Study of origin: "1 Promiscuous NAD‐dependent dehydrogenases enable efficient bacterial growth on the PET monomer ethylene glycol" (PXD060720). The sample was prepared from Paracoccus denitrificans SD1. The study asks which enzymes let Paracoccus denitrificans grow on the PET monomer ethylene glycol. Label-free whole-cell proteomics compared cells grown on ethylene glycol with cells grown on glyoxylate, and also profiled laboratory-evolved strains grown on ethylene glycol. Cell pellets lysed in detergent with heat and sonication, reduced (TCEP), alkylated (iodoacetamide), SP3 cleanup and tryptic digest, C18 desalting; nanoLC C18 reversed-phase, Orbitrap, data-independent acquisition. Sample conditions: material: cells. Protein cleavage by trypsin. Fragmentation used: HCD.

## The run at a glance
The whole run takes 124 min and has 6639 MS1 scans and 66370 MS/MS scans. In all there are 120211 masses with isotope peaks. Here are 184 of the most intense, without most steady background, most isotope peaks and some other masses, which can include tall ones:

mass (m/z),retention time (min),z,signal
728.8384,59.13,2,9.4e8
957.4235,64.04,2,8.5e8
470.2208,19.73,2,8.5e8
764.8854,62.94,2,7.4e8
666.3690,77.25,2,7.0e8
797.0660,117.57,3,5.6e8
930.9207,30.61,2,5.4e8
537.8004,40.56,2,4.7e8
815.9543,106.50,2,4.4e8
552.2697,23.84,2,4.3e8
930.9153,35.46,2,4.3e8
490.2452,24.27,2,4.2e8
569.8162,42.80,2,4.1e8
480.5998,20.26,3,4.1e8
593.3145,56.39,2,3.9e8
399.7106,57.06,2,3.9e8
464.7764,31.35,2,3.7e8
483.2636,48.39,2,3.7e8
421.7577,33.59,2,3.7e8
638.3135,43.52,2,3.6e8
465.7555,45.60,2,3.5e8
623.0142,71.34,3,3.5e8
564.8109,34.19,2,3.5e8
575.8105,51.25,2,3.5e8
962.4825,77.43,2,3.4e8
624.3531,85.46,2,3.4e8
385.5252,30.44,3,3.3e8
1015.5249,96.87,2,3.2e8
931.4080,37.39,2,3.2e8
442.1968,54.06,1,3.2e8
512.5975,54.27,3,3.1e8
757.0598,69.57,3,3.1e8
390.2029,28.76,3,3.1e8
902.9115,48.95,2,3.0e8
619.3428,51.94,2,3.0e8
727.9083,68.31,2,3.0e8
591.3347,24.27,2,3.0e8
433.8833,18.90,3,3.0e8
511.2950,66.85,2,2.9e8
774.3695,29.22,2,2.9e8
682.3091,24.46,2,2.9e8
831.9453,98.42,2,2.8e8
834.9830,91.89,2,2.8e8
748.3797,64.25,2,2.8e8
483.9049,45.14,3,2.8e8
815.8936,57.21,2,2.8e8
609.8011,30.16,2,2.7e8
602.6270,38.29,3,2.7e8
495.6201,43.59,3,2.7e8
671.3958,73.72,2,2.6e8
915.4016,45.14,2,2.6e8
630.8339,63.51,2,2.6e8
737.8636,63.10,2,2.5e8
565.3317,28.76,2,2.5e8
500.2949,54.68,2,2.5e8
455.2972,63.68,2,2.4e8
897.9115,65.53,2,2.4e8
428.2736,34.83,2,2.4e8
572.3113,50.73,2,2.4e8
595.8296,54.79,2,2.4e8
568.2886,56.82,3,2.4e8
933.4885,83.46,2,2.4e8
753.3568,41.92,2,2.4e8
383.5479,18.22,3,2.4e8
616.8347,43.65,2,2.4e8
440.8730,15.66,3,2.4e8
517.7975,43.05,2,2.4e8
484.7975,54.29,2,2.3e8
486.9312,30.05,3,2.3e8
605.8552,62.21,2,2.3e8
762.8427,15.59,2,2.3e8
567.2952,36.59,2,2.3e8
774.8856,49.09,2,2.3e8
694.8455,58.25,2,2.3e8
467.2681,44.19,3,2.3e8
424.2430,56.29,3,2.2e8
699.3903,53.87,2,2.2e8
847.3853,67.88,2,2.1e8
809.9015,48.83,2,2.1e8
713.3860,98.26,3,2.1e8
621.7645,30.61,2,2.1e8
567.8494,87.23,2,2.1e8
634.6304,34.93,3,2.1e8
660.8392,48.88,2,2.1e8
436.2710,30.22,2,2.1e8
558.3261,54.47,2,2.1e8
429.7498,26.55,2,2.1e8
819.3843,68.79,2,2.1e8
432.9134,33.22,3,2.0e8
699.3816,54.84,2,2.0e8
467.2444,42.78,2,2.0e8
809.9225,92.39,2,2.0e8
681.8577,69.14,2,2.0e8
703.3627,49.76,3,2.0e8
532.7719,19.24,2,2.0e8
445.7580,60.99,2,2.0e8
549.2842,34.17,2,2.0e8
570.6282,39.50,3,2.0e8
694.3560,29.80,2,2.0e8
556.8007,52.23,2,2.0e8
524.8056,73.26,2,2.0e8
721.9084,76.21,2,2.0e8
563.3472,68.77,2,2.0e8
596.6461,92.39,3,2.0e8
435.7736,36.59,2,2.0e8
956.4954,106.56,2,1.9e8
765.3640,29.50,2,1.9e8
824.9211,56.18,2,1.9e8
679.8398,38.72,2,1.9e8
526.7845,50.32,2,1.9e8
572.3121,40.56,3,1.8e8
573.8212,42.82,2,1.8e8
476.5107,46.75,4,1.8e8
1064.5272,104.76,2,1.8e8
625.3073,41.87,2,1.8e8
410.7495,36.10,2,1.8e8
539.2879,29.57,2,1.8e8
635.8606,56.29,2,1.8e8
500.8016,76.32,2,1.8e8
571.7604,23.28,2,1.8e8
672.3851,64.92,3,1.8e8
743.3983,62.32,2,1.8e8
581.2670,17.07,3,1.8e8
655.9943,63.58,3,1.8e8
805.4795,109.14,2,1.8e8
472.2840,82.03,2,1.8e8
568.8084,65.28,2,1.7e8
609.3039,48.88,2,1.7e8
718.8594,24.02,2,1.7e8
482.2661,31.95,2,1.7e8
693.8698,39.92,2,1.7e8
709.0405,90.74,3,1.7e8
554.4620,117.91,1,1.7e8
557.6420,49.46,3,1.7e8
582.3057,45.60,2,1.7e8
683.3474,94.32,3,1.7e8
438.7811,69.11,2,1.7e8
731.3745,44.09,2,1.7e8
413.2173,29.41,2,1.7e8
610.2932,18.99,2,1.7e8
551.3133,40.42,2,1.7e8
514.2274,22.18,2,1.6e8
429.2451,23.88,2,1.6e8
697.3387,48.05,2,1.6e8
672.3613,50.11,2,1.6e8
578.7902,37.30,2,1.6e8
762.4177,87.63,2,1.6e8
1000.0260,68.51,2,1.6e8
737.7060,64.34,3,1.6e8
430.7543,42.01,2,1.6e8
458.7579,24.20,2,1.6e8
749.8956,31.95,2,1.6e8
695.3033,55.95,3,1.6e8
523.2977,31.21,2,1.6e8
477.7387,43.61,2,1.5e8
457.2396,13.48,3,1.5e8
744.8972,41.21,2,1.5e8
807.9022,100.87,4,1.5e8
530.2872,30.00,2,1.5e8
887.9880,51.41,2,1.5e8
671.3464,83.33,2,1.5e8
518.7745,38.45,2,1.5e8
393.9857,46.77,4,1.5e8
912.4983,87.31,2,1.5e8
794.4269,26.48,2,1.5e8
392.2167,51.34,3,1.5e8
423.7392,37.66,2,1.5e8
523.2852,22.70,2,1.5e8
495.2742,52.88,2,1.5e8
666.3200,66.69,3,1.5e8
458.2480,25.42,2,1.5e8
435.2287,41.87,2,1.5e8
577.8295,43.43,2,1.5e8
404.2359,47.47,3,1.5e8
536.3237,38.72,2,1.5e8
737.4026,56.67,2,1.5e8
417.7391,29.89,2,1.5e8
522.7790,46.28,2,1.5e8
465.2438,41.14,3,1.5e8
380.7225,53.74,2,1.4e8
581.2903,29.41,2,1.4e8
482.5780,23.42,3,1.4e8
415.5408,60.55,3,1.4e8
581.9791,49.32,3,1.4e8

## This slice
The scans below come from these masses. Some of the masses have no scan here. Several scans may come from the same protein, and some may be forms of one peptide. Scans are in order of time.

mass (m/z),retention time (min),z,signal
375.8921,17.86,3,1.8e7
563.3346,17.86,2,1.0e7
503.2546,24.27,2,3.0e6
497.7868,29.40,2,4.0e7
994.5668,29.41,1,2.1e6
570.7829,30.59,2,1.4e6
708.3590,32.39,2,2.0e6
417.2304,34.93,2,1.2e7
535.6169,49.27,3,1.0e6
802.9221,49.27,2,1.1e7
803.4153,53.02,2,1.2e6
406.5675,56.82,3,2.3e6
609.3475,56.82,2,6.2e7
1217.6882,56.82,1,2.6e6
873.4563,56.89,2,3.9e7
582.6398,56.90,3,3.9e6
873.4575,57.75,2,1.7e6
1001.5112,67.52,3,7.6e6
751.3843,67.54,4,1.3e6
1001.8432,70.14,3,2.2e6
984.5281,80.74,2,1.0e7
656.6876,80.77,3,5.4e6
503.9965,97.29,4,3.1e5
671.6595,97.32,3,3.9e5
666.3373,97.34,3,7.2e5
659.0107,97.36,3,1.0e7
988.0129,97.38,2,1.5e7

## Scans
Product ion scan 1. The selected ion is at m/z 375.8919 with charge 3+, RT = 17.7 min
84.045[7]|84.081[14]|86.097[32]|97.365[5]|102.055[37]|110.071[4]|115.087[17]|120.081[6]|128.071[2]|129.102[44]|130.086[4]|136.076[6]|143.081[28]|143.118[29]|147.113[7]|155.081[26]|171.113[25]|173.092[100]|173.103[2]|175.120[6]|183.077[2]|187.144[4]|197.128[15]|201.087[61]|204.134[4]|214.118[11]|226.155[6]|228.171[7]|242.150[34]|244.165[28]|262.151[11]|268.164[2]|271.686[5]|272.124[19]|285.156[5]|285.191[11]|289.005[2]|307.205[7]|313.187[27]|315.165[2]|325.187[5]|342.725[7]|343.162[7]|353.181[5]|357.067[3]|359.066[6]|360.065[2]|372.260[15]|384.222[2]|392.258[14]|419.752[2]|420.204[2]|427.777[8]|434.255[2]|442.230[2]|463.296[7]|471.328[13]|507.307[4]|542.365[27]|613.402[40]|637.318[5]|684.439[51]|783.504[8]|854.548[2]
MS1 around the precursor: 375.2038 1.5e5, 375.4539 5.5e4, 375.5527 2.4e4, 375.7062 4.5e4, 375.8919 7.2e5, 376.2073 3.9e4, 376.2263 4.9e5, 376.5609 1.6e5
Annotated peaks:
y1: 147.113
y2: 244.165
y3: 372.260
y4: 471.328
y5: 542.365
y5^2: 271.686
y6: 613.402
y6^2: 307.205
y7: 684.439
y7^2: 342.725
y8: 783.504
y8^2: 392.258
y9: 854.548
y9^2: 427.777
y10^2: 463.296
b2: 201.087
b3: 272.124
b4: 343.162
b5: 442.230
y1-18: 129.102
y1-17: 130.086
y2-18: 226.155
b2-18: 183.077
a2: 173.092
a4: 315.165
int. AA-28: 115.087
int. AA: 143.081
int. AV-28: 143.118
int. AV: 171.113
int. AAA: 214.118
int. VK: 228.171
int. AAV: 242.150
int. AAVA: 313.187
imm. E-18: 84.045
imm. K-17: 84.081
imm. E: 102.055
Peptide candidates:
1) AEAAVAAAVKPK: confident
Protein: Arginine biosynthesis bifunctional protein ArgJ (argJ, A1B590)

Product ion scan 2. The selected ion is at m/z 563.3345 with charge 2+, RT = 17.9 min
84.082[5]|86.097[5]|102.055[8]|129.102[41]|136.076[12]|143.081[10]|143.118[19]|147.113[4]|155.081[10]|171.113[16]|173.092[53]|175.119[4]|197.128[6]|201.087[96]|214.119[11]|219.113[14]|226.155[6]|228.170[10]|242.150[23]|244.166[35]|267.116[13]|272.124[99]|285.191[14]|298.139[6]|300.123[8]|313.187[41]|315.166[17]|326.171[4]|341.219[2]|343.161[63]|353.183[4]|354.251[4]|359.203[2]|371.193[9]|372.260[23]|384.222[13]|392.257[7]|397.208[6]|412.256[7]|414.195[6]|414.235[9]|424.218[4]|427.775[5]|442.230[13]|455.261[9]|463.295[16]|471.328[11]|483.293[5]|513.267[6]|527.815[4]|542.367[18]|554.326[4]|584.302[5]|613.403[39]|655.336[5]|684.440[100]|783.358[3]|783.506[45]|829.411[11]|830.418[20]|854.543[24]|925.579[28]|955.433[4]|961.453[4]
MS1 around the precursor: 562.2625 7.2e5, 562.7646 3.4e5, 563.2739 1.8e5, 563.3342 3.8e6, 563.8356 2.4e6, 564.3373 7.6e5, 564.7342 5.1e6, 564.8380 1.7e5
Same neutral mass as scan 1, at another charge and at about the same time. Recurring here: scan 1's y5, y6, y7, y8, y8^2, y9, y9^2 and y10^2.
Annotated peaks:
y1: 147.113
y2: 244.166
y3: 372.260
y4: 471.328
y5: 542.367
y6: 613.403
y7: 684.440
y8: 783.506
y8^2: 392.257
y9: 854.543
y9^2: 427.775
y10: 925.579
y10^2: 463.295
y11^2: 527.815
b2: 201.087
b3: 272.124
b4: 343.161
b5: 442.230
b6: 513.267
b7: 584.302
b8: 655.336
y1-18: 129.102
y2-18: 226.155
y3-18: 354.251
b5-18: 424.218
a2: 173.092
a4: 315.166
a5: 414.235
precursor-18^2: 554.326
int. AA: 143.081
int. AV-28: 143.118
int. AV: 171.113
int. AAA: 214.119
int. VK: 228.170
int. AAV: 242.150
int. AAVA: 313.187
int. EAAV: 371.193
imm. K-17: 84.082
imm. E: 102.055
Peptide candidates:
1) AEAAVAAAVKPK: confident
Protein: Arginine biosynthesis bifunctional protein ArgJ (argJ, A1B590)

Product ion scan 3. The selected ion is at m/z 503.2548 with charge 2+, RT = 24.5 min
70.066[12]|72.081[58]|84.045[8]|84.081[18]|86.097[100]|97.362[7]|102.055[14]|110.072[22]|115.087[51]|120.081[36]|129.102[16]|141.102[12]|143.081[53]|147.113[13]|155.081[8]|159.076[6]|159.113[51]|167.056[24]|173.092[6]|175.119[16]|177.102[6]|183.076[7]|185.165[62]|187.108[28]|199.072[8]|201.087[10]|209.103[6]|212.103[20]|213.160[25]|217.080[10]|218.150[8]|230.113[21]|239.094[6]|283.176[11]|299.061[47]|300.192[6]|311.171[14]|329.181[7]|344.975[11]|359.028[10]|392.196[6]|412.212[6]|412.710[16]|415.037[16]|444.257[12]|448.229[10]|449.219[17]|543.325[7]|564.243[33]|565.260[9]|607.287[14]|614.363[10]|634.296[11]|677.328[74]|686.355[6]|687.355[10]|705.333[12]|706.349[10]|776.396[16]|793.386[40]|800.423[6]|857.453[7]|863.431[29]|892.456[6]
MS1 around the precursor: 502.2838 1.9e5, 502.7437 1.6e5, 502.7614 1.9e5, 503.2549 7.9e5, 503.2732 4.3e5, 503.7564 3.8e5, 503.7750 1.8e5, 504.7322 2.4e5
Annotated peaks:
y1: 147.113
y2: 218.150
y4: 449.219
y5: 564.243
y6: 677.328
y7: 776.396
y8: 863.431
b2: 143.081
b3: 230.113
b4: 329.181
y1-18: 129.102
b3-18: 212.103
b4-18: 311.171
a2: 115.087
int. AS: 159.076
int. SV-28: 159.113
int. VL-28: 185.165
int. SV: 187.108
int. VL: 213.160
int. SVL: 300.192
imm. V: 72.081
imm. Q-17: 84.045
imm. K-17: 84.081
imm. L/I: 86.097
Peptide candidates:
1) AASVLDCQAK: fairly confident
Protein: Arginine biosynthesis bifunctional protein ArgJ (argJ, A1B590)

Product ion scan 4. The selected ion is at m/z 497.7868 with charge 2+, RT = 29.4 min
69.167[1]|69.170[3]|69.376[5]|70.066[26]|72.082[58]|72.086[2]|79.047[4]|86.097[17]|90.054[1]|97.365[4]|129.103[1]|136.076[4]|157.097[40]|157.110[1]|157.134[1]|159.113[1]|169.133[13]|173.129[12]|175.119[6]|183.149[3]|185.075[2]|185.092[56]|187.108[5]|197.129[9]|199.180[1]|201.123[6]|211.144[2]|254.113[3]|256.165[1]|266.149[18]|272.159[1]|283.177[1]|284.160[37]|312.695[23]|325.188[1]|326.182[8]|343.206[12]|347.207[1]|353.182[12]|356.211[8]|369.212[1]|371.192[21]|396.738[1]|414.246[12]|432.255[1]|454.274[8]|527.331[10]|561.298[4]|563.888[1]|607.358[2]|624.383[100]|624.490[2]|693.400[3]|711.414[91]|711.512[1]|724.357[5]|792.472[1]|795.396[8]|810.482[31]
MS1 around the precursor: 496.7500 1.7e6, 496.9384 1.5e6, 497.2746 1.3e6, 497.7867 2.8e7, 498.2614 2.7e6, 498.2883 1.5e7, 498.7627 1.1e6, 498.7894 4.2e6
Annotated peaks:
y1: 175.119
y3: 343.206
y4: 414.246
y5: 527.331
y6: 624.383
y6^2: 312.695
y7: 711.414
y7^2: 356.211
y8: 810.482
y9^2: 454.274
b2: 185.092
b3: 284.160
b4: 371.192
y1-18: 157.110
y3-17: 326.182
y6-17: 607.358
y7-18: 693.400
y7-18^2: 347.207
y8-18: 792.472
y8-18^2: 396.738
b3-18: 266.149
b4-18: 353.182
a2: 157.097
a3: 256.165
int. VS-28: 159.113
int. PV-28: 169.133
int. PL-28: 183.149
int. VS: 187.108
int. PV: 197.129
int. PL: 211.144
int. SPLA: 369.212
imm. P: 70.066
imm. V: 72.082
imm. L/I: 86.097
Peptide candidates:
1) SPVSPLAPAR: confident
Protein: Arginine biosynthesis bifunctional protein ArgJ (argJ, A1B590)
Further peaks fit a co-eluting peptide: SLAYEVASR [z=2] - b2 201.123, b3 272.159, y4 432.255, y5 561.298, y6 724.357, y7 795.396

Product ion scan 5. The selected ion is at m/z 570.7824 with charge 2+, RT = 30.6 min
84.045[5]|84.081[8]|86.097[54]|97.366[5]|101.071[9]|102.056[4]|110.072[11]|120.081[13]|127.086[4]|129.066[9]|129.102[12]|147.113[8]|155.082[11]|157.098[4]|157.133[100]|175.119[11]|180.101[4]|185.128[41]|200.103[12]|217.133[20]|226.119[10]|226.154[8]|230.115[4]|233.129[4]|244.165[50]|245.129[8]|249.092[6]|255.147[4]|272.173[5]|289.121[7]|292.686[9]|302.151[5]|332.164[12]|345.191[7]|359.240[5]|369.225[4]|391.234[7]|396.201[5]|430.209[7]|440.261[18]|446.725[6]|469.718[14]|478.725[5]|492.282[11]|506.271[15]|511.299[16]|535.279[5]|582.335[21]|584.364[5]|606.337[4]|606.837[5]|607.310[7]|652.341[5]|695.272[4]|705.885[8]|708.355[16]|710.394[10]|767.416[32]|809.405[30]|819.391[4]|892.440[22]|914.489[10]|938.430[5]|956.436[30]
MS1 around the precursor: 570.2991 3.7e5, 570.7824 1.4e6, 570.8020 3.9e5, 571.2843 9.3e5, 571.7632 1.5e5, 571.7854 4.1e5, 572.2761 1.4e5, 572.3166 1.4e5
Annotated peaks:
y1: 147.113
y2: 244.165
y3: 391.234
y4: 492.282
y5: 607.310
y6: 708.355
y7: 809.405
y8: 956.436
y8^2: 478.725
b2: 185.128
b3: 332.164
y1-18: 129.102
y2-18: 226.154
y7-18^2: 396.201
y8-64: 892.440
y8-18: 938.430
y8-64^2: 446.725
y8-18^2: 469.718
a2: 157.133
int. FP-28: 217.133
int. FP: 245.129
int. M[Oxidation]T: 249.092
imm. K-17: 84.081
imm. L/I: 86.097
imm. F: 120.081
Peptide candidates:
1) AIM[Oxidation]TTDTFPK: confident
Protein: Arginine biosynthesis bifunctional protein ArgJ (argJ, A1B590)
Further peaks fit a co-eluting peptide: AGPFGQAAPAPR [z=2] - b2 129.066, y1 175.119, b3 226.119, y2 272.173, b5 430.209, y4 440.261, y5 511.299, y6 582.335, y7 710.394, y8 767.416, y9 914.489

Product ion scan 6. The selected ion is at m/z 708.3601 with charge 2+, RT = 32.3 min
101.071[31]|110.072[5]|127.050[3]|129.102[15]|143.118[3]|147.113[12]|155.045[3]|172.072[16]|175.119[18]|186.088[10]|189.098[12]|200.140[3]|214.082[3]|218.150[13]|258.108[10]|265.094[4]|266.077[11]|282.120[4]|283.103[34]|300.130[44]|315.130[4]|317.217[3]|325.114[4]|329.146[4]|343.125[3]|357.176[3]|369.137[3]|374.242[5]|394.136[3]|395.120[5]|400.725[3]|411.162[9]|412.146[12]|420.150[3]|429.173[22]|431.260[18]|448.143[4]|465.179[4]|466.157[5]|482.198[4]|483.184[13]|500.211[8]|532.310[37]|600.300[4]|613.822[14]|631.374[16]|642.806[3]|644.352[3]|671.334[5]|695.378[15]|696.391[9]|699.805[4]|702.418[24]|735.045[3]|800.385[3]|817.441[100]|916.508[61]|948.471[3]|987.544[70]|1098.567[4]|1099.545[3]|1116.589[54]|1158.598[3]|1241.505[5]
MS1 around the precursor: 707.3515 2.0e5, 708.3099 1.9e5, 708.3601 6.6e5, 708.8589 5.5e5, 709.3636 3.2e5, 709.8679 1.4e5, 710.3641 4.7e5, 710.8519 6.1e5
Annotated peaks:
y1: 147.113
y2: 218.150
y3: 317.217
y4: 374.242
y5: 431.260
y6: 532.310
y7: 631.374
y8: 702.418
y9: 817.441
y10: 916.508
y11: 987.544
y12: 1116.589
b2: 172.072
b3: 300.130
b4: 429.173
b5: 500.211
y1-18: 129.102
y2-18: 200.140
y12-18: 1098.567
y13-18^2: 613.822
b2-17: 155.045
b3-18: 282.120
b3-17: 283.103
b4-18: 411.162
b4-17: 412.146
b5-18: 482.198
b5-17: 483.184
int. GQ: 186.088
int. QE: 258.108
int. GQE: 315.130
int. QEA: 329.146
int. AVDA: 357.176
imm. Q: 101.071
Peptide candidates:
1) NGQEAVDAVTGGVAK: confident
Protein: Arginine biosynthesis bifunctional protein ArgJ (argJ, A1B590)

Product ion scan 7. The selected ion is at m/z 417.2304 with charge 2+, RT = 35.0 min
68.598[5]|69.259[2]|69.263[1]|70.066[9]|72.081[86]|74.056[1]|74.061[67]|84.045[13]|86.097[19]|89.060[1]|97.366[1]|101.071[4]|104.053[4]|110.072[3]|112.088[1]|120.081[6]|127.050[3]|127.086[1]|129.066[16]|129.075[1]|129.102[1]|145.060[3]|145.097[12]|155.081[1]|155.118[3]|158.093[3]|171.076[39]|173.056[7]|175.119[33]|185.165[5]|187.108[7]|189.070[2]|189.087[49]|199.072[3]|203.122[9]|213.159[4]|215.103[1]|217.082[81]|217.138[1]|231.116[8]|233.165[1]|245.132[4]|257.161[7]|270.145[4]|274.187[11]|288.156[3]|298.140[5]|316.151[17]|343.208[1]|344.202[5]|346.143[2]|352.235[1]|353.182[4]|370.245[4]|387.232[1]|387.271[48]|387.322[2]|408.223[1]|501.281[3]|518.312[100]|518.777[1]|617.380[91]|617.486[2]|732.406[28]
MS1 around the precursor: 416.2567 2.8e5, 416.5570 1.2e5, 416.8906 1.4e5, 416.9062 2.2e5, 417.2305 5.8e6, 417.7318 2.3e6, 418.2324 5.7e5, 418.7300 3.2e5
Annotated peaks:
y1: 175.119
y2: 274.187
y3: 387.271
y4: 518.312
y5: 617.380
y6: 732.406
b2: 217.082
b3: 316.151
y1-17: 158.093
y2-17: 257.161
y3-17: 370.245
y4-17: 501.281
b2-18: 199.072
b3-18: 298.140
a1: 74.061
a2: 189.087
a3: 288.156
precursor-18^2: 408.223
int. LV-28: 185.165
int. DV-28: 187.108
int. VM-28: 203.122
int. LV: 213.159
int. DV: 215.103
int. ML-28: 217.138
int. VM: 231.116
int. ML: 245.132
int. VML: 344.202
int. DVM: 346.143
imm. V: 72.081
imm. L/I: 86.097
imm. M: 104.053
imm. R-17: 112.088
Peptide candidates:
1) TDVMLVR: confident
Protein: Arginine biosynthesis bifunctional protein ArgJ (argJ, A1B590)

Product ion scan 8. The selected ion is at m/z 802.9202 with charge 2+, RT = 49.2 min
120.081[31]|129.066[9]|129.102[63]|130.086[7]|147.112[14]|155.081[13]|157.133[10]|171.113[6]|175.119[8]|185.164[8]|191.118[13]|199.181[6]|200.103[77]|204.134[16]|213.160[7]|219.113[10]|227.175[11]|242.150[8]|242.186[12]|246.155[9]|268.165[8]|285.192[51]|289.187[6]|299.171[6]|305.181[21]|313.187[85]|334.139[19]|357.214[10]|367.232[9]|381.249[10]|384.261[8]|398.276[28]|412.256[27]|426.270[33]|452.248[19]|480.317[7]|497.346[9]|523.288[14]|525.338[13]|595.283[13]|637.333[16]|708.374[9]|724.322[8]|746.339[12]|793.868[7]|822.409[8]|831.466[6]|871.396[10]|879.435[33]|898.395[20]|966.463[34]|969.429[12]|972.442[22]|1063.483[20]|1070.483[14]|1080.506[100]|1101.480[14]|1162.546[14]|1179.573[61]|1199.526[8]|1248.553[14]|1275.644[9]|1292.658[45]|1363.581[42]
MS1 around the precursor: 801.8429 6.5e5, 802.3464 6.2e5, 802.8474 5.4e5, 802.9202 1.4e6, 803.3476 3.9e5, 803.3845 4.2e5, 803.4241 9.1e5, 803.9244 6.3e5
Annotated peaks:
y1: 147.112
y2: 204.134
y3: 305.181
y4: 452.248
y5: 523.288
y6: 637.333
y8: 822.409
y9: 879.435
y10: 966.463
y11: 1080.506
y12: 1179.573
y13: 1292.658
b2: 129.066
b3: 200.103
b4: 313.187
b5: 426.270
b6: 525.338
y1-18: 129.102
y1-17: 130.086
y11-17: 1063.483
y12-17: 1162.546
a4: 285.192
a5: 398.276
a6: 497.346
int. LV-28: 185.164
int. AF-28: 191.118
int. IL-28: 199.181
int. LV: 213.160
int. AF: 219.113
int. IL: 227.175
imm. F: 120.081
Peptide candidates:
1) GAAILVNSGNANAFTGK: confident
Protein: Arginine biosynthesis bifunctional protein ArgJ (argJ, A1B590)

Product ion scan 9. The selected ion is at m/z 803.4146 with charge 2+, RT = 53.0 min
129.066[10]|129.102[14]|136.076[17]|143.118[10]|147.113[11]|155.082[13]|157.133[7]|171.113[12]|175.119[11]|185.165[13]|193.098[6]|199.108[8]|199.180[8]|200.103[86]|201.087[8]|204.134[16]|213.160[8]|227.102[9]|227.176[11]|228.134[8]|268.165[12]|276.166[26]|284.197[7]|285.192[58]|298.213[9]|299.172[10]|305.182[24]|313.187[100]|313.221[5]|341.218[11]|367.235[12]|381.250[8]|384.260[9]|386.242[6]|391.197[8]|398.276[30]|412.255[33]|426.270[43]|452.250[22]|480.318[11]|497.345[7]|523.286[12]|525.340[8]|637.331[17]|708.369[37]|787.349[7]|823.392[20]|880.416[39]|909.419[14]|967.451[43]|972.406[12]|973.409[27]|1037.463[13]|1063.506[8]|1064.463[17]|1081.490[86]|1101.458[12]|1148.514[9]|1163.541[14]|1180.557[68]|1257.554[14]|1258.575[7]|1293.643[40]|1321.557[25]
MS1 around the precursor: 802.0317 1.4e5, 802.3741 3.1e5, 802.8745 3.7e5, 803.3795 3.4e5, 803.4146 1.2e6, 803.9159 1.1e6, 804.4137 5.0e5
Relative to scan 8, the neutral mass is about 0.99 Da heavier. Recurring here: that scan's b5, b6, y1, y2, y3, y4, y5 and y6. Shifted by that mass: scan 8's y8 to 823.392, y9 to 880.416, y10 to 967.451, y11 to 1081.490, y12 to 1180.557.
Annotated peaks:
y1: 147.113
y2: 204.134
y3: 305.182
y4: 452.250
y5: 523.286
y6: 637.331
y7: 708.369
y8: 823.392
y9: 880.416
y10: 967.451
y11: 1081.490
y12: 1180.557
y13: 1293.643
b2: 129.066
b3: 200.103
b4: 313.187
b5: 426.270
b6: 525.340
y1-18: 129.102
y11-17: 1064.463
y12-17: 1163.541
a4: 285.192
a5: 398.276
a6: 497.345
int. LV-28: 185.165
int. IL-28: 199.180
int. LV: 213.160
int. IL: 227.176
int. AIL: 298.213
Peptide candidates:
1) GAAILVNSGN[Deamidated]ANAFTGK: confident
Protein: Arginine biosynthesis bifunctional protein ArgJ (argJ, A1B590)

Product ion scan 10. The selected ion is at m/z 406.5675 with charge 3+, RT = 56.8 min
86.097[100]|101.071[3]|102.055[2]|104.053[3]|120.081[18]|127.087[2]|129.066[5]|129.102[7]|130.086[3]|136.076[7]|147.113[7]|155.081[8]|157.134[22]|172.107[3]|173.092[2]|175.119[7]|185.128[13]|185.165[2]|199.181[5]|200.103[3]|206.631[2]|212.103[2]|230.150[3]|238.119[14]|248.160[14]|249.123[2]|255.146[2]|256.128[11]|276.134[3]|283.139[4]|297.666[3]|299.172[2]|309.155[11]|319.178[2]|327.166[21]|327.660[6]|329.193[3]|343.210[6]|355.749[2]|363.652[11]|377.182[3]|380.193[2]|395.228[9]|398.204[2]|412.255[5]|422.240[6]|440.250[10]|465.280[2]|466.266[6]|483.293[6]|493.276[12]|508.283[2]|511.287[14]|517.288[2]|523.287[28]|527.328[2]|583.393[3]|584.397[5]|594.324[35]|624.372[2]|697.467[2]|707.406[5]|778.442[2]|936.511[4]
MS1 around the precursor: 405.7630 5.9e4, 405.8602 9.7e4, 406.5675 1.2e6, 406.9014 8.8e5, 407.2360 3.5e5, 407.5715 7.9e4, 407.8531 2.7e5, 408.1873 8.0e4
Annotated peaks:
y1: 147.113
y2: 248.160
y3: 395.228
y4: 466.266
y5: 523.287
y6: 594.324
y6^2: 297.666
y7: 707.406
y8: 778.442
y10: 936.511
y11^2: 517.288
b2: 185.128
b5: 440.250
b6: 511.287
b7: 624.372
y1-18: 129.102
y1-17: 130.086
y2-18: 230.150
y11-18^2: 508.283
b5-18: 422.240
b6-18: 493.276
a2: 157.134
a5: 412.255
a6: 483.293
int. AG-28: 101.071
int. PG-28: 127.087
int. AG: 129.066
int. PG: 155.081
int. TA: 173.092
int. AGA: 200.103
int. PGT-18: 238.119
int. FT: 249.123
int. PGT: 256.128
int. GAF: 276.134
int. APGT: 327.166
int. GAFT: 377.182
imm. L/I: 86.097
imm. F: 120.081
Peptide candidates:
1) LAPGTAIAGAFTK: confident
Protein: Arginine biosynthesis bifunctional protein ArgJ (argJ, A1B590)

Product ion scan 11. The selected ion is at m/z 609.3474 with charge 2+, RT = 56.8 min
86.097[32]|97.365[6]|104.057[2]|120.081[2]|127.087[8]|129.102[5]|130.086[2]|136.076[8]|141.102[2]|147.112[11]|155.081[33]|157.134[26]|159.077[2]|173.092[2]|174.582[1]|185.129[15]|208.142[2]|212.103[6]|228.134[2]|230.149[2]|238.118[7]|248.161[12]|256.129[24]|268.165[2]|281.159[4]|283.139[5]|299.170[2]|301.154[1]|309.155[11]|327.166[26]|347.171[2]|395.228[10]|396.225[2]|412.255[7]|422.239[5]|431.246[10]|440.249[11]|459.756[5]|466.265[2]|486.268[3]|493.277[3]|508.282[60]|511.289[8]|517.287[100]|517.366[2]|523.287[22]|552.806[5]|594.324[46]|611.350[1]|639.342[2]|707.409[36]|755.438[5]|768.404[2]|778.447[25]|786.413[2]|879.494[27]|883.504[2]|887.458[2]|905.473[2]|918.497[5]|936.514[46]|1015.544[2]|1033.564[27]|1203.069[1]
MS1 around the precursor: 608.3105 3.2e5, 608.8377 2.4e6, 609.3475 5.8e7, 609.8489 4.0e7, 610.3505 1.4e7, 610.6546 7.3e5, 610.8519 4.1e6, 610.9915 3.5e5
The same neutral mass as scan 10, at another charge and at about the same time. Shared peaks include scan 10's y3, y4, y5, y6, y7, y8, y10 and y11^2.
Annotated peaks:
y1: 147.112
y2: 248.161
y3: 395.228
y4: 466.265
y5: 523.287
y6: 594.324
y7: 707.409
y8: 778.447
y9: 879.494
y10: 936.514
y11: 1033.564
y11^2: 517.287
y12^2: 552.806
b2: 185.129
b5: 440.249
b6: 511.289
y1-18: 129.102
y1-17: 130.086
y2-18: 230.149
y9-18^2: 431.246
y10-18: 918.497
y10-18^2: 459.756
y11-18^2: 508.282
b5-18: 422.239
b6-18: 493.277
a2: 157.134
a5: 412.255
int. PG-28: 127.087
int. PG: 155.081
int. GT: 159.077
int. TA: 173.092
int. PGT-18: 238.118
int. PGT: 256.129
int. APGT: 327.166
int. AGAF: 347.171
imm. L/I: 86.097
imm. F: 120.081
Peptide candidates:
1) LAPGTAIAGAFTK: confident
Protein: Arginine biosynthesis bifunctional protein ArgJ (argJ, A1B590)

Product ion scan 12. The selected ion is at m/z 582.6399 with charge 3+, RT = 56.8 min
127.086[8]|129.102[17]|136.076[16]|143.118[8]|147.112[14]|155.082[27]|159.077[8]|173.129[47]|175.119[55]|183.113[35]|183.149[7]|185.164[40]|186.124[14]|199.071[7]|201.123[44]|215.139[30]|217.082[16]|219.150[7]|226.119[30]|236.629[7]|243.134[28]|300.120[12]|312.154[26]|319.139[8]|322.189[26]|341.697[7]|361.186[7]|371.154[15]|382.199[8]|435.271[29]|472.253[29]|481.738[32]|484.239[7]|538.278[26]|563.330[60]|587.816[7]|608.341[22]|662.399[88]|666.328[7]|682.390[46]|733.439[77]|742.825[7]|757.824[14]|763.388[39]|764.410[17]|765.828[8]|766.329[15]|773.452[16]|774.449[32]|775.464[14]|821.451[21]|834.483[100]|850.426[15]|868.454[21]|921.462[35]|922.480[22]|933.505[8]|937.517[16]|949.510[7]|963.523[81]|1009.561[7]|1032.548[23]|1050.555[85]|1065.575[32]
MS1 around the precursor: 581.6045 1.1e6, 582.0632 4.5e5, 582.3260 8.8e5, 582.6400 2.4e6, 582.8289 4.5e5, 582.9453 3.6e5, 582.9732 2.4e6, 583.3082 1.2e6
Annotated peaks:
y1: 175.119
y4: 472.253
y4^2: 236.629
y6: 682.390
y6^2: 341.697
y8: 868.454
y9-18: 963.523
a2: 219.150
Peptide candidates:
1) VFSSSTGVIGEPLPAER: fairly confident
Protein: Arginine biosynthesis bifunctional protein ArgJ (argJ, A1B590)
Further peaks fit a co-eluting peptide: LSETAVQIFR [z=2] - b2 201.123, y2 322.189, y3 435.271, y4 563.330, y5 662.399, y6 733.439, y7 834.483, y9 1050.555

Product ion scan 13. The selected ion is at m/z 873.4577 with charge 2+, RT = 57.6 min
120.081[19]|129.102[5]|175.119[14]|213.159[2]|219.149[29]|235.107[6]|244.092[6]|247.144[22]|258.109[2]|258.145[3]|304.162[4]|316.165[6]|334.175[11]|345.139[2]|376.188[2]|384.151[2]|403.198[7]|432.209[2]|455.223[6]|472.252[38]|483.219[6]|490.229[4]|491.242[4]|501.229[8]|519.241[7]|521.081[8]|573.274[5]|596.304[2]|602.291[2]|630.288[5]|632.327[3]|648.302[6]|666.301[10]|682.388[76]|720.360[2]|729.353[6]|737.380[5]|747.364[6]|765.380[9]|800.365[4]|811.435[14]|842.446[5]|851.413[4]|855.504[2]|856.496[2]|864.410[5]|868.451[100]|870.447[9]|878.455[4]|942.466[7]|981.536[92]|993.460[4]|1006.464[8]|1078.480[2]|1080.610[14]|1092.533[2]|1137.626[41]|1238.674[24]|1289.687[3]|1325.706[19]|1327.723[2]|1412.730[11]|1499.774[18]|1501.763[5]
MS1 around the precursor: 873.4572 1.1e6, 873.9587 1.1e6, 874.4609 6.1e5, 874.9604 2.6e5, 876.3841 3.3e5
The same neutral mass as scan 12, in a different charge state. Shared peaks include scan 12's y1, y4, y6 and y8.
Annotated peaks:
y1: 175.119
y2: 304.162
y4: 472.252
y6: 682.388
y7: 811.435
y8: 868.451
y9: 981.536
y10: 1080.610
y11: 1137.626
y12: 1238.674
y13: 1325.706
y14: 1412.730
y15: 1499.774
b2: 247.144
b3: 334.175
b7: 666.301
b8: 765.380
b9: 878.455
y4-17: 455.223
b3-18: 316.165
b4-18: 403.198
b5-18: 490.229
b7-18: 648.302
b8-18: 747.364
a2: 219.149
a8: 737.380
int. VI: 213.159
int. FS: 235.107
int. TGV: 258.145
imm. F: 120.081
Peptide candidates:
1) VFSSSTGVIGEPLPAER: confident
Protein: Arginine biosynthesis bifunctional protein ArgJ (argJ, A1B590)

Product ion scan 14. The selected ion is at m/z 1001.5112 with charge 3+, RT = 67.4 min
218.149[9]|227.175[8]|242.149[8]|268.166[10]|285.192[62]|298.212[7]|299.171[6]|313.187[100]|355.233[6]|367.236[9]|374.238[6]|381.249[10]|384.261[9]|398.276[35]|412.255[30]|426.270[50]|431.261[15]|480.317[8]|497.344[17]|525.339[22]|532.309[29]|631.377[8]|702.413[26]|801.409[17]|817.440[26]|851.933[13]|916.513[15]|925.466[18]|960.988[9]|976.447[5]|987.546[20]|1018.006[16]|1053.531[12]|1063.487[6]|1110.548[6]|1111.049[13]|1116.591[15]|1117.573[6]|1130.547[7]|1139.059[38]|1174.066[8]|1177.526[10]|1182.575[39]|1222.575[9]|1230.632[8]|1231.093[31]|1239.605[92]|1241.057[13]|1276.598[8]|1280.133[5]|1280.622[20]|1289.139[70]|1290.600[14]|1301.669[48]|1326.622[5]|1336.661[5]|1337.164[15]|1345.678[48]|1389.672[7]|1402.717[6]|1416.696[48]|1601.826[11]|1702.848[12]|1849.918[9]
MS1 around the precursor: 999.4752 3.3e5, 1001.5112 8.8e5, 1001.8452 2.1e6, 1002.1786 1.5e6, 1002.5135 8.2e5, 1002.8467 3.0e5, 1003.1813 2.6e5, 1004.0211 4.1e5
Against scan 9, the neutral mass is about 1396.70 Da heavier. The peaks in common include that scan's b4, b5 and b6.
Annotated peaks:
y2: 218.149
y4: 374.238
y5: 431.261
y6: 532.309
y7: 631.377
y8: 702.413
y9: 817.440
y10: 916.513
y11: 987.546
y12: 1116.591
y14: 1301.669
y15: 1416.696
y17: 1601.826
y17^2: 801.409
y18: 1702.848
y18^2: 851.933
y19: 1849.918
y19^2: 925.466
y20^2: 960.988
y21^2: 1018.006
y22^2: 1053.531
y23^2: 1110.548
y24^2: 1139.059
y25^2: 1182.575
y26^2: 1239.605
y27^2: 1289.139
y28^2: 1345.678
b4: 313.187
b5: 426.270
b6: 525.339
y24-17^2: 1130.547
y25-17^2: 1174.066
y26-17^2: 1231.093
y27-18^2: 1280.133
y27-17^2: 1280.622
y28-18^2: 1336.661
y28-17^2: 1337.164
a4: 285.192
a5: 398.276
a6: 497.344
int. IL: 227.175
int. AIL: 298.212
y23^2 13C: 1111.049
Peptide candidates:
1) GAAILVNSGNANAFTGKN[Deamidated]GQEAVDAVTGGVAK: confident
Protein: Arginine biosynthesis bifunctional protein ArgJ (argJ, A1B590)

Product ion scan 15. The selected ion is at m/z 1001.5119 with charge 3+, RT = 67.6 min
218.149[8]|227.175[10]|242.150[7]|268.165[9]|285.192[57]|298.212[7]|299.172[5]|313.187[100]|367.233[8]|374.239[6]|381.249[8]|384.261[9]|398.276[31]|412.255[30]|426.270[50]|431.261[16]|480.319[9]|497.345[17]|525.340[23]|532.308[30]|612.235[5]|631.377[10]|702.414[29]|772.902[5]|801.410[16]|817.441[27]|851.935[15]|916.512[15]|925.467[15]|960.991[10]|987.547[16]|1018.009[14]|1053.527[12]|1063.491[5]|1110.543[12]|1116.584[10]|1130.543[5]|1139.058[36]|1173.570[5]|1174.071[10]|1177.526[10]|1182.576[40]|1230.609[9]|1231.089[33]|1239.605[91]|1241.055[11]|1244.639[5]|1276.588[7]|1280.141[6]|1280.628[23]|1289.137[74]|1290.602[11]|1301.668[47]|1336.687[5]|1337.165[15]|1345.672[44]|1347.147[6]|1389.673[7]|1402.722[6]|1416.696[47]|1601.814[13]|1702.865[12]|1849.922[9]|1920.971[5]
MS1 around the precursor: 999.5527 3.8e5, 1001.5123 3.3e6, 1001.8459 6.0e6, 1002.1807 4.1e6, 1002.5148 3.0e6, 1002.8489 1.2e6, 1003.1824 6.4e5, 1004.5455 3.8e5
Same precursor as scan 14 and at about the same time. Shared peaks include scan 14's y21^2, y22^2, y23^2, y24^2, y25^2, y26^2, y27^2 and y28^2.
Annotated peaks:
y2: 218.149
y4: 374.239
y5: 431.261
y6: 532.308
y7: 631.377
y8: 702.414
y9: 817.441
y10: 916.512
y11: 987.547
y12: 1116.584
y13: 1244.639
y14: 1301.668
y15: 1416.696
y16^2: 772.902
y17: 1601.814
y17^2: 801.410
y18: 1702.865
y18^2: 851.935
y19: 1849.922
y19^2: 925.467
y20: 1920.971
y20^2: 960.991
y21^2: 1018.009
y22^2: 1053.527
y23^2: 1110.543
y24^2: 1139.058
y25^2: 1182.576
y26^2: 1239.605
y27^2: 1289.137
y28^2: 1345.672
b4: 313.187
b5: 426.270
b6: 525.340
y24-17^2: 1130.543
y25-18^2: 1173.570
y25-17^2: 1174.071
y26-17^2: 1231.089
y27-17^2: 1280.628
y28-17^2: 1337.165
a4: 285.192
a5: 398.276
a6: 497.345
int. IL: 227.175
int. AIL: 298.212
Peptide candidates:
1) GAAILVNSGNANAFTGKN[Deamidated]GQEAVDAVTGGVAK: confident
Protein: Arginine biosynthesis bifunctional protein ArgJ (argJ, A1B590)

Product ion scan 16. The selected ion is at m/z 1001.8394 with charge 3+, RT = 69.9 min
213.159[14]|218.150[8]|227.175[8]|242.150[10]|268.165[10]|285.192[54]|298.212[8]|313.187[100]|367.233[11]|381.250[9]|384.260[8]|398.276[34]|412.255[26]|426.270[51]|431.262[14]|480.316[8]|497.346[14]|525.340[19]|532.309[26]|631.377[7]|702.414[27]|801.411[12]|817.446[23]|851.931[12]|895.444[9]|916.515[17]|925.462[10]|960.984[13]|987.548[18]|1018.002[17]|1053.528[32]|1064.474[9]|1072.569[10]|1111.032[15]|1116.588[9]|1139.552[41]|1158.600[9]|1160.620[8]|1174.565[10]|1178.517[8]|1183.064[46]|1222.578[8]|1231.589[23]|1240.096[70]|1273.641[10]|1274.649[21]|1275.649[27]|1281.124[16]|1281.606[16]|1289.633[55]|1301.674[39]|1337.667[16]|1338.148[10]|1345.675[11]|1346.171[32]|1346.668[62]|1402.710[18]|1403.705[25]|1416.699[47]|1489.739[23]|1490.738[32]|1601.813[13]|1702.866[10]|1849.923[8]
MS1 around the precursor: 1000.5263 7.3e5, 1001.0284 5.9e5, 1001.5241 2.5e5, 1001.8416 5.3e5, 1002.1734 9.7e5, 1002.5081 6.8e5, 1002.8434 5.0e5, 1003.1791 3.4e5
Annotated peaks:
y2: 218.150
y5: 431.262
y6: 532.309
y7: 631.377
y8: 702.414
y9: 817.446
y10: 916.515
y11: 987.548
y12: 1116.588
y14: 1301.674
y15: 1416.699
y17: 1601.813
y17^2: 801.411
y18: 1702.866
y18^2: 851.931
y19: 1849.923
y19^2: 925.462
y20^2: 960.984
y21^2: 1018.002
y22^2: 1053.528
y28^2: 1345.675
b4: 313.187
b5: 426.270
b6: 525.340
a4: 285.192
a5: 398.276
a6: 497.346
int. AIL: 298.212
y28^2 13C: 1346.171
y28^2 13C2: 1346.668
Peptide candidates:
1) GAAILVNSGNANAFTGKN[Deamidated]GQEAVDAVTGGVAK isolated at M+1: fairly confident
Protein: Arginine biosynthesis bifunctional protein ArgJ (argJ, A1B590)

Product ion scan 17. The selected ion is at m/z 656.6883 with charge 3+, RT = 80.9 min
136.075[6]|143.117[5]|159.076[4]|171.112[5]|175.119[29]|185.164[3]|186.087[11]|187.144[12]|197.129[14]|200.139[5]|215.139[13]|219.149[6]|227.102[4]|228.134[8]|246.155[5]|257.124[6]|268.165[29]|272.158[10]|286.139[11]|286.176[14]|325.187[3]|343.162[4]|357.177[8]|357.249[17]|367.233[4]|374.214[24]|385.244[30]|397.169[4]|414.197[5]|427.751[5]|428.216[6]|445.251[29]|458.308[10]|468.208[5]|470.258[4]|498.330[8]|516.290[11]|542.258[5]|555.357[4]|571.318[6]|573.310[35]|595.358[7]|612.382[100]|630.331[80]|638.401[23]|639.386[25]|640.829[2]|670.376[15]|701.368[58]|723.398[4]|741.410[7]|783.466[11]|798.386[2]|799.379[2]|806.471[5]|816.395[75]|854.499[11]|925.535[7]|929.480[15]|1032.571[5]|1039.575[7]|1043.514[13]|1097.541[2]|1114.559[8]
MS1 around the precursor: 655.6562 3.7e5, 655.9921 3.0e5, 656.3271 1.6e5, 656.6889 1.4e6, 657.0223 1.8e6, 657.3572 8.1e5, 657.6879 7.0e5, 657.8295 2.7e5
Annotated peaks:
y1: 175.119
y2: 246.155
y4: 374.214
y5: 445.251
y6: 516.290
y7: 573.310
y8: 630.331
y9: 701.368
y10: 816.395
y11: 929.480
y12: 1043.514
y13: 1114.559
b2: 215.139
b3: 286.176
b4: 385.244
b5: 498.330
b7: 670.376
b8: 783.466
b9: 854.499
b10: 925.535
b11: 1039.575
y10-18: 798.386
y13-17: 1097.541
b2-18: 197.129
b3-18: 268.165
b4-18: 367.233
a2: 187.144
a4: 357.249
int. AV-28: 143.117
int. AV: 171.112
int. AN: 186.087
int. NL-28: 200.139
int. NL: 228.134
int. AAN: 257.124
int. TAV: 272.158
int. IGD: 286.139
int. NLD: 343.162
int. GDLA: 357.177
int. ANLD: 414.197
Peptide candidates:
1) ITAVIGDLAANLDAGGAAGAAR: confident
Protein: Arginine biosynthesis bifunctional protein ArgJ (argJ, A1B590)

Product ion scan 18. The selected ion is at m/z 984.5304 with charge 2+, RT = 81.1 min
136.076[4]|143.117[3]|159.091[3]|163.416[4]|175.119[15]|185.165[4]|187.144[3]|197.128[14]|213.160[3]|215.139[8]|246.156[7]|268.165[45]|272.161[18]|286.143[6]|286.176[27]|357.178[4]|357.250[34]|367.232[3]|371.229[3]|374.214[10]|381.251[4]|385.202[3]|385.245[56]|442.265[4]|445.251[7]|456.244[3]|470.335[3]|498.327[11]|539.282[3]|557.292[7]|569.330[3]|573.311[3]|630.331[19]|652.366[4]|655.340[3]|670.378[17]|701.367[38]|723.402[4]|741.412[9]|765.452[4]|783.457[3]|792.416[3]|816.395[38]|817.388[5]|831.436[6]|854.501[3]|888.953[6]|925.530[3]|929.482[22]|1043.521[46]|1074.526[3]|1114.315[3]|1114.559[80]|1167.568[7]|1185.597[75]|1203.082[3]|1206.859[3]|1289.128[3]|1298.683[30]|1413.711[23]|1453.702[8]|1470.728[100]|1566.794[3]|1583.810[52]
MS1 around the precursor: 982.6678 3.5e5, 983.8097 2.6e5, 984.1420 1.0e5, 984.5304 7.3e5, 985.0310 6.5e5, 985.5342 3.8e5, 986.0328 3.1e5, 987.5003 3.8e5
Same neutral mass as scan 17, in a different charge state and at about the same time. Shared peaks include that scan's y5, y7, y8, y9, y10, y11, y12 and y13.
Annotated peaks:
y1: 175.119
y2: 246.156
y4: 374.214
y5: 445.251
y7: 573.311
y8: 630.331
y9: 701.367
y10: 816.395
y11: 929.482
y12: 1043.521
y13: 1114.559
y14: 1185.597
y15: 1298.683
y16: 1413.711
y17: 1470.728
y18: 1583.810
y18^2: 792.416
b2: 215.139
b3: 286.176
b4: 385.245
b5: 498.327
b7: 670.378
b8: 783.457
b9: 854.501
b10: 925.530
y11-18^2: 456.244
y17-17: 1453.702
y18-17: 1566.794
b2-18: 197.128
b3-18: 268.165
b4-18: 367.232
b7-18: 652.366
b8-18: 765.452
a2: 187.144
a4: 357.250
a5: 470.335
int. VI-28: 185.165
int. VI: 213.160
int. TAV: 272.161
int. GDLA: 357.178
Peptide candidates:
1) ITAVIGDLAANLDAGGAAGAAR: confident
Protein: Arginine biosynthesis bifunctional protein ArgJ (argJ, A1B590)

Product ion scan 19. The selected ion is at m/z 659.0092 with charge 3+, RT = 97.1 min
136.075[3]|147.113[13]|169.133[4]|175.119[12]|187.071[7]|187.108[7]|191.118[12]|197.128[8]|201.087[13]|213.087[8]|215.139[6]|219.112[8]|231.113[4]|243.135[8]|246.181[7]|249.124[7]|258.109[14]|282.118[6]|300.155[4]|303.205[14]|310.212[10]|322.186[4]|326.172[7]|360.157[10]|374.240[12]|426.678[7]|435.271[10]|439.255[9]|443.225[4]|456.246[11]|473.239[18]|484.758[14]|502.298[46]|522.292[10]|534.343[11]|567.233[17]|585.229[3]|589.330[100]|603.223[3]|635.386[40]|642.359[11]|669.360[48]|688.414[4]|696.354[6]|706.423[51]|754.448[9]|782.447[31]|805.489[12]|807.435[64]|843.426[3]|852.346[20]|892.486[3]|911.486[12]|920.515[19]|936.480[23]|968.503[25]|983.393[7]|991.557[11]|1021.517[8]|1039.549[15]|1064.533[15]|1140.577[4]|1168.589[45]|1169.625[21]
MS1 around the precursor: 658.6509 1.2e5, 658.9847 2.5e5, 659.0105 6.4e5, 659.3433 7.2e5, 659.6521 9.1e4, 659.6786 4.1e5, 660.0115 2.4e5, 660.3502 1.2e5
Annotated peaks:
y1: 147.113
y2: 246.181
y3: 303.205
y4: 374.240
y6: 502.298
y7: 589.330
y9: 807.435
y10: 936.480
y12: 1064.533
b3: 360.157
b4: 473.239
b6: 669.360
b7: 782.447
b8: 911.486
b9: 968.503
b10: 1039.549
b11: 1168.589
y8-18: 642.359
a7: 754.448
int. PV-28: 169.133
int. EG: 187.071
int. FA-28: 191.118
int. PV: 197.128
int. AE: 201.087
int. PD: 213.087
int. IE-28: 215.139
int. FA: 219.112
int. IE: 243.135
int. EGA: 258.109
int. IEG: 300.155
int. LPV: 310.212
int. PDL: 326.172
int. PVIE: 439.255
int. PDLPV: 522.292
Peptide candidates:
1) FPDLPVIEGAEFASGAAGVK: confident
Protein: Arginine biosynthesis bifunctional protein ArgJ (argJ, A1B590)

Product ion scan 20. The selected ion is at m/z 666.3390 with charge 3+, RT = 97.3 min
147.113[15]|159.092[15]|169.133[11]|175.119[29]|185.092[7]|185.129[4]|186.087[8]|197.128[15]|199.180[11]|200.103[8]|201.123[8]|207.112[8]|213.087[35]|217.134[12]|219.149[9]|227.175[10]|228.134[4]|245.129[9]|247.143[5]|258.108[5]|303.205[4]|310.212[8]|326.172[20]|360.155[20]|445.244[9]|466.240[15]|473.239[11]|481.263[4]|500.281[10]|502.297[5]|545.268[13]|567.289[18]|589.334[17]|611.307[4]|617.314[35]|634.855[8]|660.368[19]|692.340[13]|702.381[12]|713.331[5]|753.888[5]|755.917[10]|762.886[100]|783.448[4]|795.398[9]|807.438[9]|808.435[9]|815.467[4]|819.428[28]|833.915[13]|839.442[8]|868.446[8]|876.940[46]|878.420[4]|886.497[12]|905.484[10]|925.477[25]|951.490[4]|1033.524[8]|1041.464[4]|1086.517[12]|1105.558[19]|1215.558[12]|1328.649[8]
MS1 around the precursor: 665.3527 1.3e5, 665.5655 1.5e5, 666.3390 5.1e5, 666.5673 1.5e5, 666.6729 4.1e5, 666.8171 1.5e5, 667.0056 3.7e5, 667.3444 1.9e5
Relative to scan 19, the neutral mass is about 21.99 Da heavier. Shared peaks include scan 19's b3, b4, y1, y3, y6, y7 and y9. Shifted by that mass: that scan's y12 to 1086.517.
Annotated peaks:
y1: 147.113
y3: 303.205
y6: 502.297
y7: 589.334
y8: 660.368
y9: 807.438
y12: 1086.517
y13: 1215.558
y14: 1328.649
y16^2: 762.886
y17^2: 819.428
y18^2: 876.940
y19^2: 925.477
y19^3: 617.314
b2: 245.129
b3: 360.155
b4: 473.239
y16-18^2: 753.888
a2: 217.134
a4: 445.244
int. PV-28: 169.133
int. PD-28: 185.092
int. PV: 197.128
int. GAA: 200.103
int. PD: 213.087
int. AGV: 228.134
int. EGA: 258.108
int. LPV: 310.212
int. PDL: 326.172
y9 13C: 808.435
Peptide candidates:
1) FPDLPVIEGAEFASGAAGVK with a sodium ion in place of a proton (+21.982 Da) (unlocalised): fairly confident
Protein: Arginine biosynthesis bifunctional protein ArgJ (argJ, A1B590)

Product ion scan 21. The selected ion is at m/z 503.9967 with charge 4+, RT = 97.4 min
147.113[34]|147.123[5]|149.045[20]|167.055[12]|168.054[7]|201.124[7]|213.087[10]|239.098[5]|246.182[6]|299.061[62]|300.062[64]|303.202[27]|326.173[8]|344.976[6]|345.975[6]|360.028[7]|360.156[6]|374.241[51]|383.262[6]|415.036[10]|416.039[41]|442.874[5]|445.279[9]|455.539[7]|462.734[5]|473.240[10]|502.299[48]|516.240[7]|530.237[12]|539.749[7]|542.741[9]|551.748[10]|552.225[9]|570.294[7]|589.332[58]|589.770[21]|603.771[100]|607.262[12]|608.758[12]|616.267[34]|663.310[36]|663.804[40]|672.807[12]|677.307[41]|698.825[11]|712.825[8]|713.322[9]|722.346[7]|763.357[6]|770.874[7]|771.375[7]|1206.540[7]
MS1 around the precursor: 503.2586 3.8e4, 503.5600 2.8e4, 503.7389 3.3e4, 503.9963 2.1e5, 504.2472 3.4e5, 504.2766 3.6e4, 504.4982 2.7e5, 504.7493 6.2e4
Compared with scan 19, this peptide measures about 37.95 Da heavier. The peaks in common include that scan's b3, b4, y1, y2, y3, y4, y6 and y7. Moved by the same mass: scan 19's b11 to 1206.540.
Annotated peaks:
y1: 147.113
y2: 246.182
y3: 303.202
y4: 374.241
y5: 445.279
y6: 502.299
y7: 589.332
y12^2: 551.748
y13^2: 616.267
y14^2: 672.807
y15^2: 722.346
y16^2: 770.874
b3: 360.156
b4: 473.240
b5: 570.294
b11: 1206.540
y12-18^2: 542.741
y13-18^2: 607.262
y14-18^2: 663.804
int. PD: 213.087
int. PDL: 326.173
y16^2 13C: 771.375
Peptide candidates:
1) FPDLPVIEGAEFASGAAGVK plus a calcium ion in place of two protons (+37.947 Da), site not determined: fairly confident
Protein: Arginine biosynthesis bifunctional protein ArgJ (argJ, A1B590)

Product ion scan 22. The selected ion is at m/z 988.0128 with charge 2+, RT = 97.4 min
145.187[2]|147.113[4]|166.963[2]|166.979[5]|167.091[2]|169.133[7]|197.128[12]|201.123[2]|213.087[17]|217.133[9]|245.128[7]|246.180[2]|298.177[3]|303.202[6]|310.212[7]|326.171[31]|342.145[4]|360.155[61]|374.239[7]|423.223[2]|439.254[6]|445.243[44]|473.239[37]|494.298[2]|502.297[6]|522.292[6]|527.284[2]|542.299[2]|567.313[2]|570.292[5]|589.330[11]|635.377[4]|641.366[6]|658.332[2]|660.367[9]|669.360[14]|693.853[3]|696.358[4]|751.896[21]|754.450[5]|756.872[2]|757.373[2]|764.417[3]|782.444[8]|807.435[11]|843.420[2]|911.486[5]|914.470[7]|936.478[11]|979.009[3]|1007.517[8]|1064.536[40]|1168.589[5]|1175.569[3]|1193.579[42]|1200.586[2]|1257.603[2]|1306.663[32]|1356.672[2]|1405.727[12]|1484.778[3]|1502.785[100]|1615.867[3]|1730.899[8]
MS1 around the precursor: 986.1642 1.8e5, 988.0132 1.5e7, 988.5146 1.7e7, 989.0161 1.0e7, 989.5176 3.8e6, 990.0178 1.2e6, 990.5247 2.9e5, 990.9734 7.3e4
Same neutral mass as scan 19, in a different charge state and at about the same time. The peaks in common include scan 19's y2, y3, y4, y6, y7, y9, y10 and y12.
Annotated peaks:
y1: 147.113
y2: 246.180
y3: 303.202
y4: 374.239
y6: 502.297
y7: 589.330
y8: 660.367
y9: 807.435
y10: 936.478
y11: 1007.517
y12: 1064.536
y13: 1193.579
y14: 1306.663
y15: 1405.727
y16: 1502.785
y16^2: 751.896
y17: 1615.867
y18: 1730.899
y19^2: 914.470
b2: 245.128
b3: 360.155
b4: 473.239
b5: 570.292
b6: 669.360
b7: 782.444
b8: 911.486
b11: 1168.589
y13-18: 1175.569
y16-18: 1484.778
b3-18: 342.145
a2: 217.133
a4: 445.243
a5: 542.299
a6: 641.366
a7: 754.450
precursor-18^2: 979.009
int. PV-28: 169.133
int. PV: 197.128
int. PD: 213.087
int. LPV: 310.212
int. PDL: 326.171
int. PDLP: 423.223
int. PVIE: 439.254
int. PDLPV: 522.292
int. PVIEGA: 567.313
int. PDLPVI: 635.377
Peptide candidates:
1) FPDLPVIEGAEFASGAAGVK: confident
Protein: Arginine biosynthesis bifunctional protein ArgJ (argJ, A1B590)

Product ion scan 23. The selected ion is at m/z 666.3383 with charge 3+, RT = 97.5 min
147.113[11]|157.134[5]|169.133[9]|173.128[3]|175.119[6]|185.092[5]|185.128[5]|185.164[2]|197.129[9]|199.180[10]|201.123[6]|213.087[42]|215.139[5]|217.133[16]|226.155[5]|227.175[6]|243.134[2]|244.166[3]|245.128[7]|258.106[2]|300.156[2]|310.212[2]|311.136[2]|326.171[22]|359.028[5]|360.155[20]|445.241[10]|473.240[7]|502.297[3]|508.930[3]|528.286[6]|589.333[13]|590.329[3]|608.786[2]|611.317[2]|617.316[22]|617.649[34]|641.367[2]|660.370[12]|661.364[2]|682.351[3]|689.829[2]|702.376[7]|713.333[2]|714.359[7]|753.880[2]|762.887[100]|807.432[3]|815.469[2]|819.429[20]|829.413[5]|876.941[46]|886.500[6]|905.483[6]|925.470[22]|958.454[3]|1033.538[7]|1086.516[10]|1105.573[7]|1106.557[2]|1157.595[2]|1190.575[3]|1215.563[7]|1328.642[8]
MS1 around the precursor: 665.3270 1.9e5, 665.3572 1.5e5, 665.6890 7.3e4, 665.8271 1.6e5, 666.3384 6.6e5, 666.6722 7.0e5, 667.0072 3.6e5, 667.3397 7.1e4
The same precursor as scan 20 and at about the same time. Shared peaks include scan 20's y12, y13, y14, y16^2, y17^2, y18^2, y19^2 and y19^3.
Annotated peaks:
y1: 147.113
y6: 502.297
y7: 589.333
y8: 660.370
y9: 807.432
y10: 958.454
y12: 1086.516
y13: 1215.563
y14: 1328.642
y15^2: 714.359
y16^2: 762.887
y17^2: 819.429
y18^2: 876.941
y19^2: 925.470
y19^3: 617.316
b2: 245.128
b3: 360.155
b4: 473.240
b11: 1190.575
y16-18^2: 753.880
a2: 217.133
int. PV-28: 169.133
int. PD-28: 185.092
int. PV: 197.129
int. PD: 213.087
int. IE-28: 215.139
int. IE: 243.134
int. EGA: 258.106
int. IEG: 300.156
int. LPV: 310.212
int. PDL: 326.171
y19^3 13C: 617.649
Peptide candidates:
1) FPDLPVIEGAEFASGAAGVK and a sodium ion in place of a proton (+21.982 Da), position not fixed by the fragments: fairly confident
Protein: Arginine biosynthesis bifunctional protein ArgJ (argJ, A1B590)

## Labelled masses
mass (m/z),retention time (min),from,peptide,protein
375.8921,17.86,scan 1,AEAAVAAAVKPK,argJ
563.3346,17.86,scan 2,AEAAVAAAVKPK,argJ
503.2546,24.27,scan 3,AASVLDCQAK,argJ
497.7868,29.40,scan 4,SPVSPLAPAR,argJ
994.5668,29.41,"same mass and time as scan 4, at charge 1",SPVSPLAPAR,argJ
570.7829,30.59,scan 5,AIM[Oxidation]TTDTFPK,argJ
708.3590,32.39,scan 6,NGQEAVDAVTGGVAK,argJ
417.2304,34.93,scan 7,TDVMLVR,argJ
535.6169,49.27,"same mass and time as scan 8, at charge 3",GAAILVNSGNANAFTGK,argJ
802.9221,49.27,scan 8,GAAILVNSGNANAFTGK,argJ
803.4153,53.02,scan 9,GAAILVNSGN[Deamidated]ANAFTGK,argJ
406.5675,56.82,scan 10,LAPGTAIAGAFTK,argJ
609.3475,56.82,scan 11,LAPGTAIAGAFTK,argJ
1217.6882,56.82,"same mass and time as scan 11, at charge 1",LAPGTAIAGAFTK,argJ
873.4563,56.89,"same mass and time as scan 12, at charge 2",VFSSSTGVIGEPLPAER,argJ
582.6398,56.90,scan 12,VFSSSTGVIGEPLPAER,argJ
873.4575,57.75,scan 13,VFSSSTGVIGEPLPAER,argJ
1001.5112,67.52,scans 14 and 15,GAAILVNSGNANAFTGKN[Deamidated]GQEAVDAVTGGVAK,argJ
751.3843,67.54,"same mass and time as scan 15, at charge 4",GAAILVNSGNANAFTGKN[Deamidated]GQEAVDAVTGGVAK,argJ
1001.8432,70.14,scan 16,GAAILVNSGNANAFTGKN[Deamidated]GQEAVDAVTGGVAK isolated at M+1,argJ
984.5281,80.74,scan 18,ITAVIGDLAANLDAGGAAGAAR,argJ
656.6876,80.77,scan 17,ITAVIGDLAANLDAGGAAGAAR,argJ
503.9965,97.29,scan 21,FPDLPVIEGAEFASGAAGVK with a calcium ion in place of two protons (+37.947 Da); the site is not settled,argJ
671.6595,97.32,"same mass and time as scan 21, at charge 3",FPDLPVIEGAEFASGAAGVK with a calcium ion in place of two protons (+37.947 Da) (unlocalised),argJ
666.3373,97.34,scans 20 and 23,FPDLPVIEGAEFASGAAGVK + a sodium ion in place of a proton (+21.982 Da) (site open),argJ
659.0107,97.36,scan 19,FPDLPVIEGAEFASGAAGVK,argJ
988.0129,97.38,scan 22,FPDLPVIEGAEFASGAAGVK,argJ

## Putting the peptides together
- Scans 1, 2, 3, 4, 5, 6, 7, 8, 9, 10, 11, 12, 13, 14, 15, 16, 17, 18, 19, 20, 21, 22 and 23: 12 peptides of Arginine biosynthesis bifunctional protein ArgJ (argJ, A1B590). These scans cover residues 42-83, 88-107, 112-121, 131-162 and 171-219 of its 465 residues.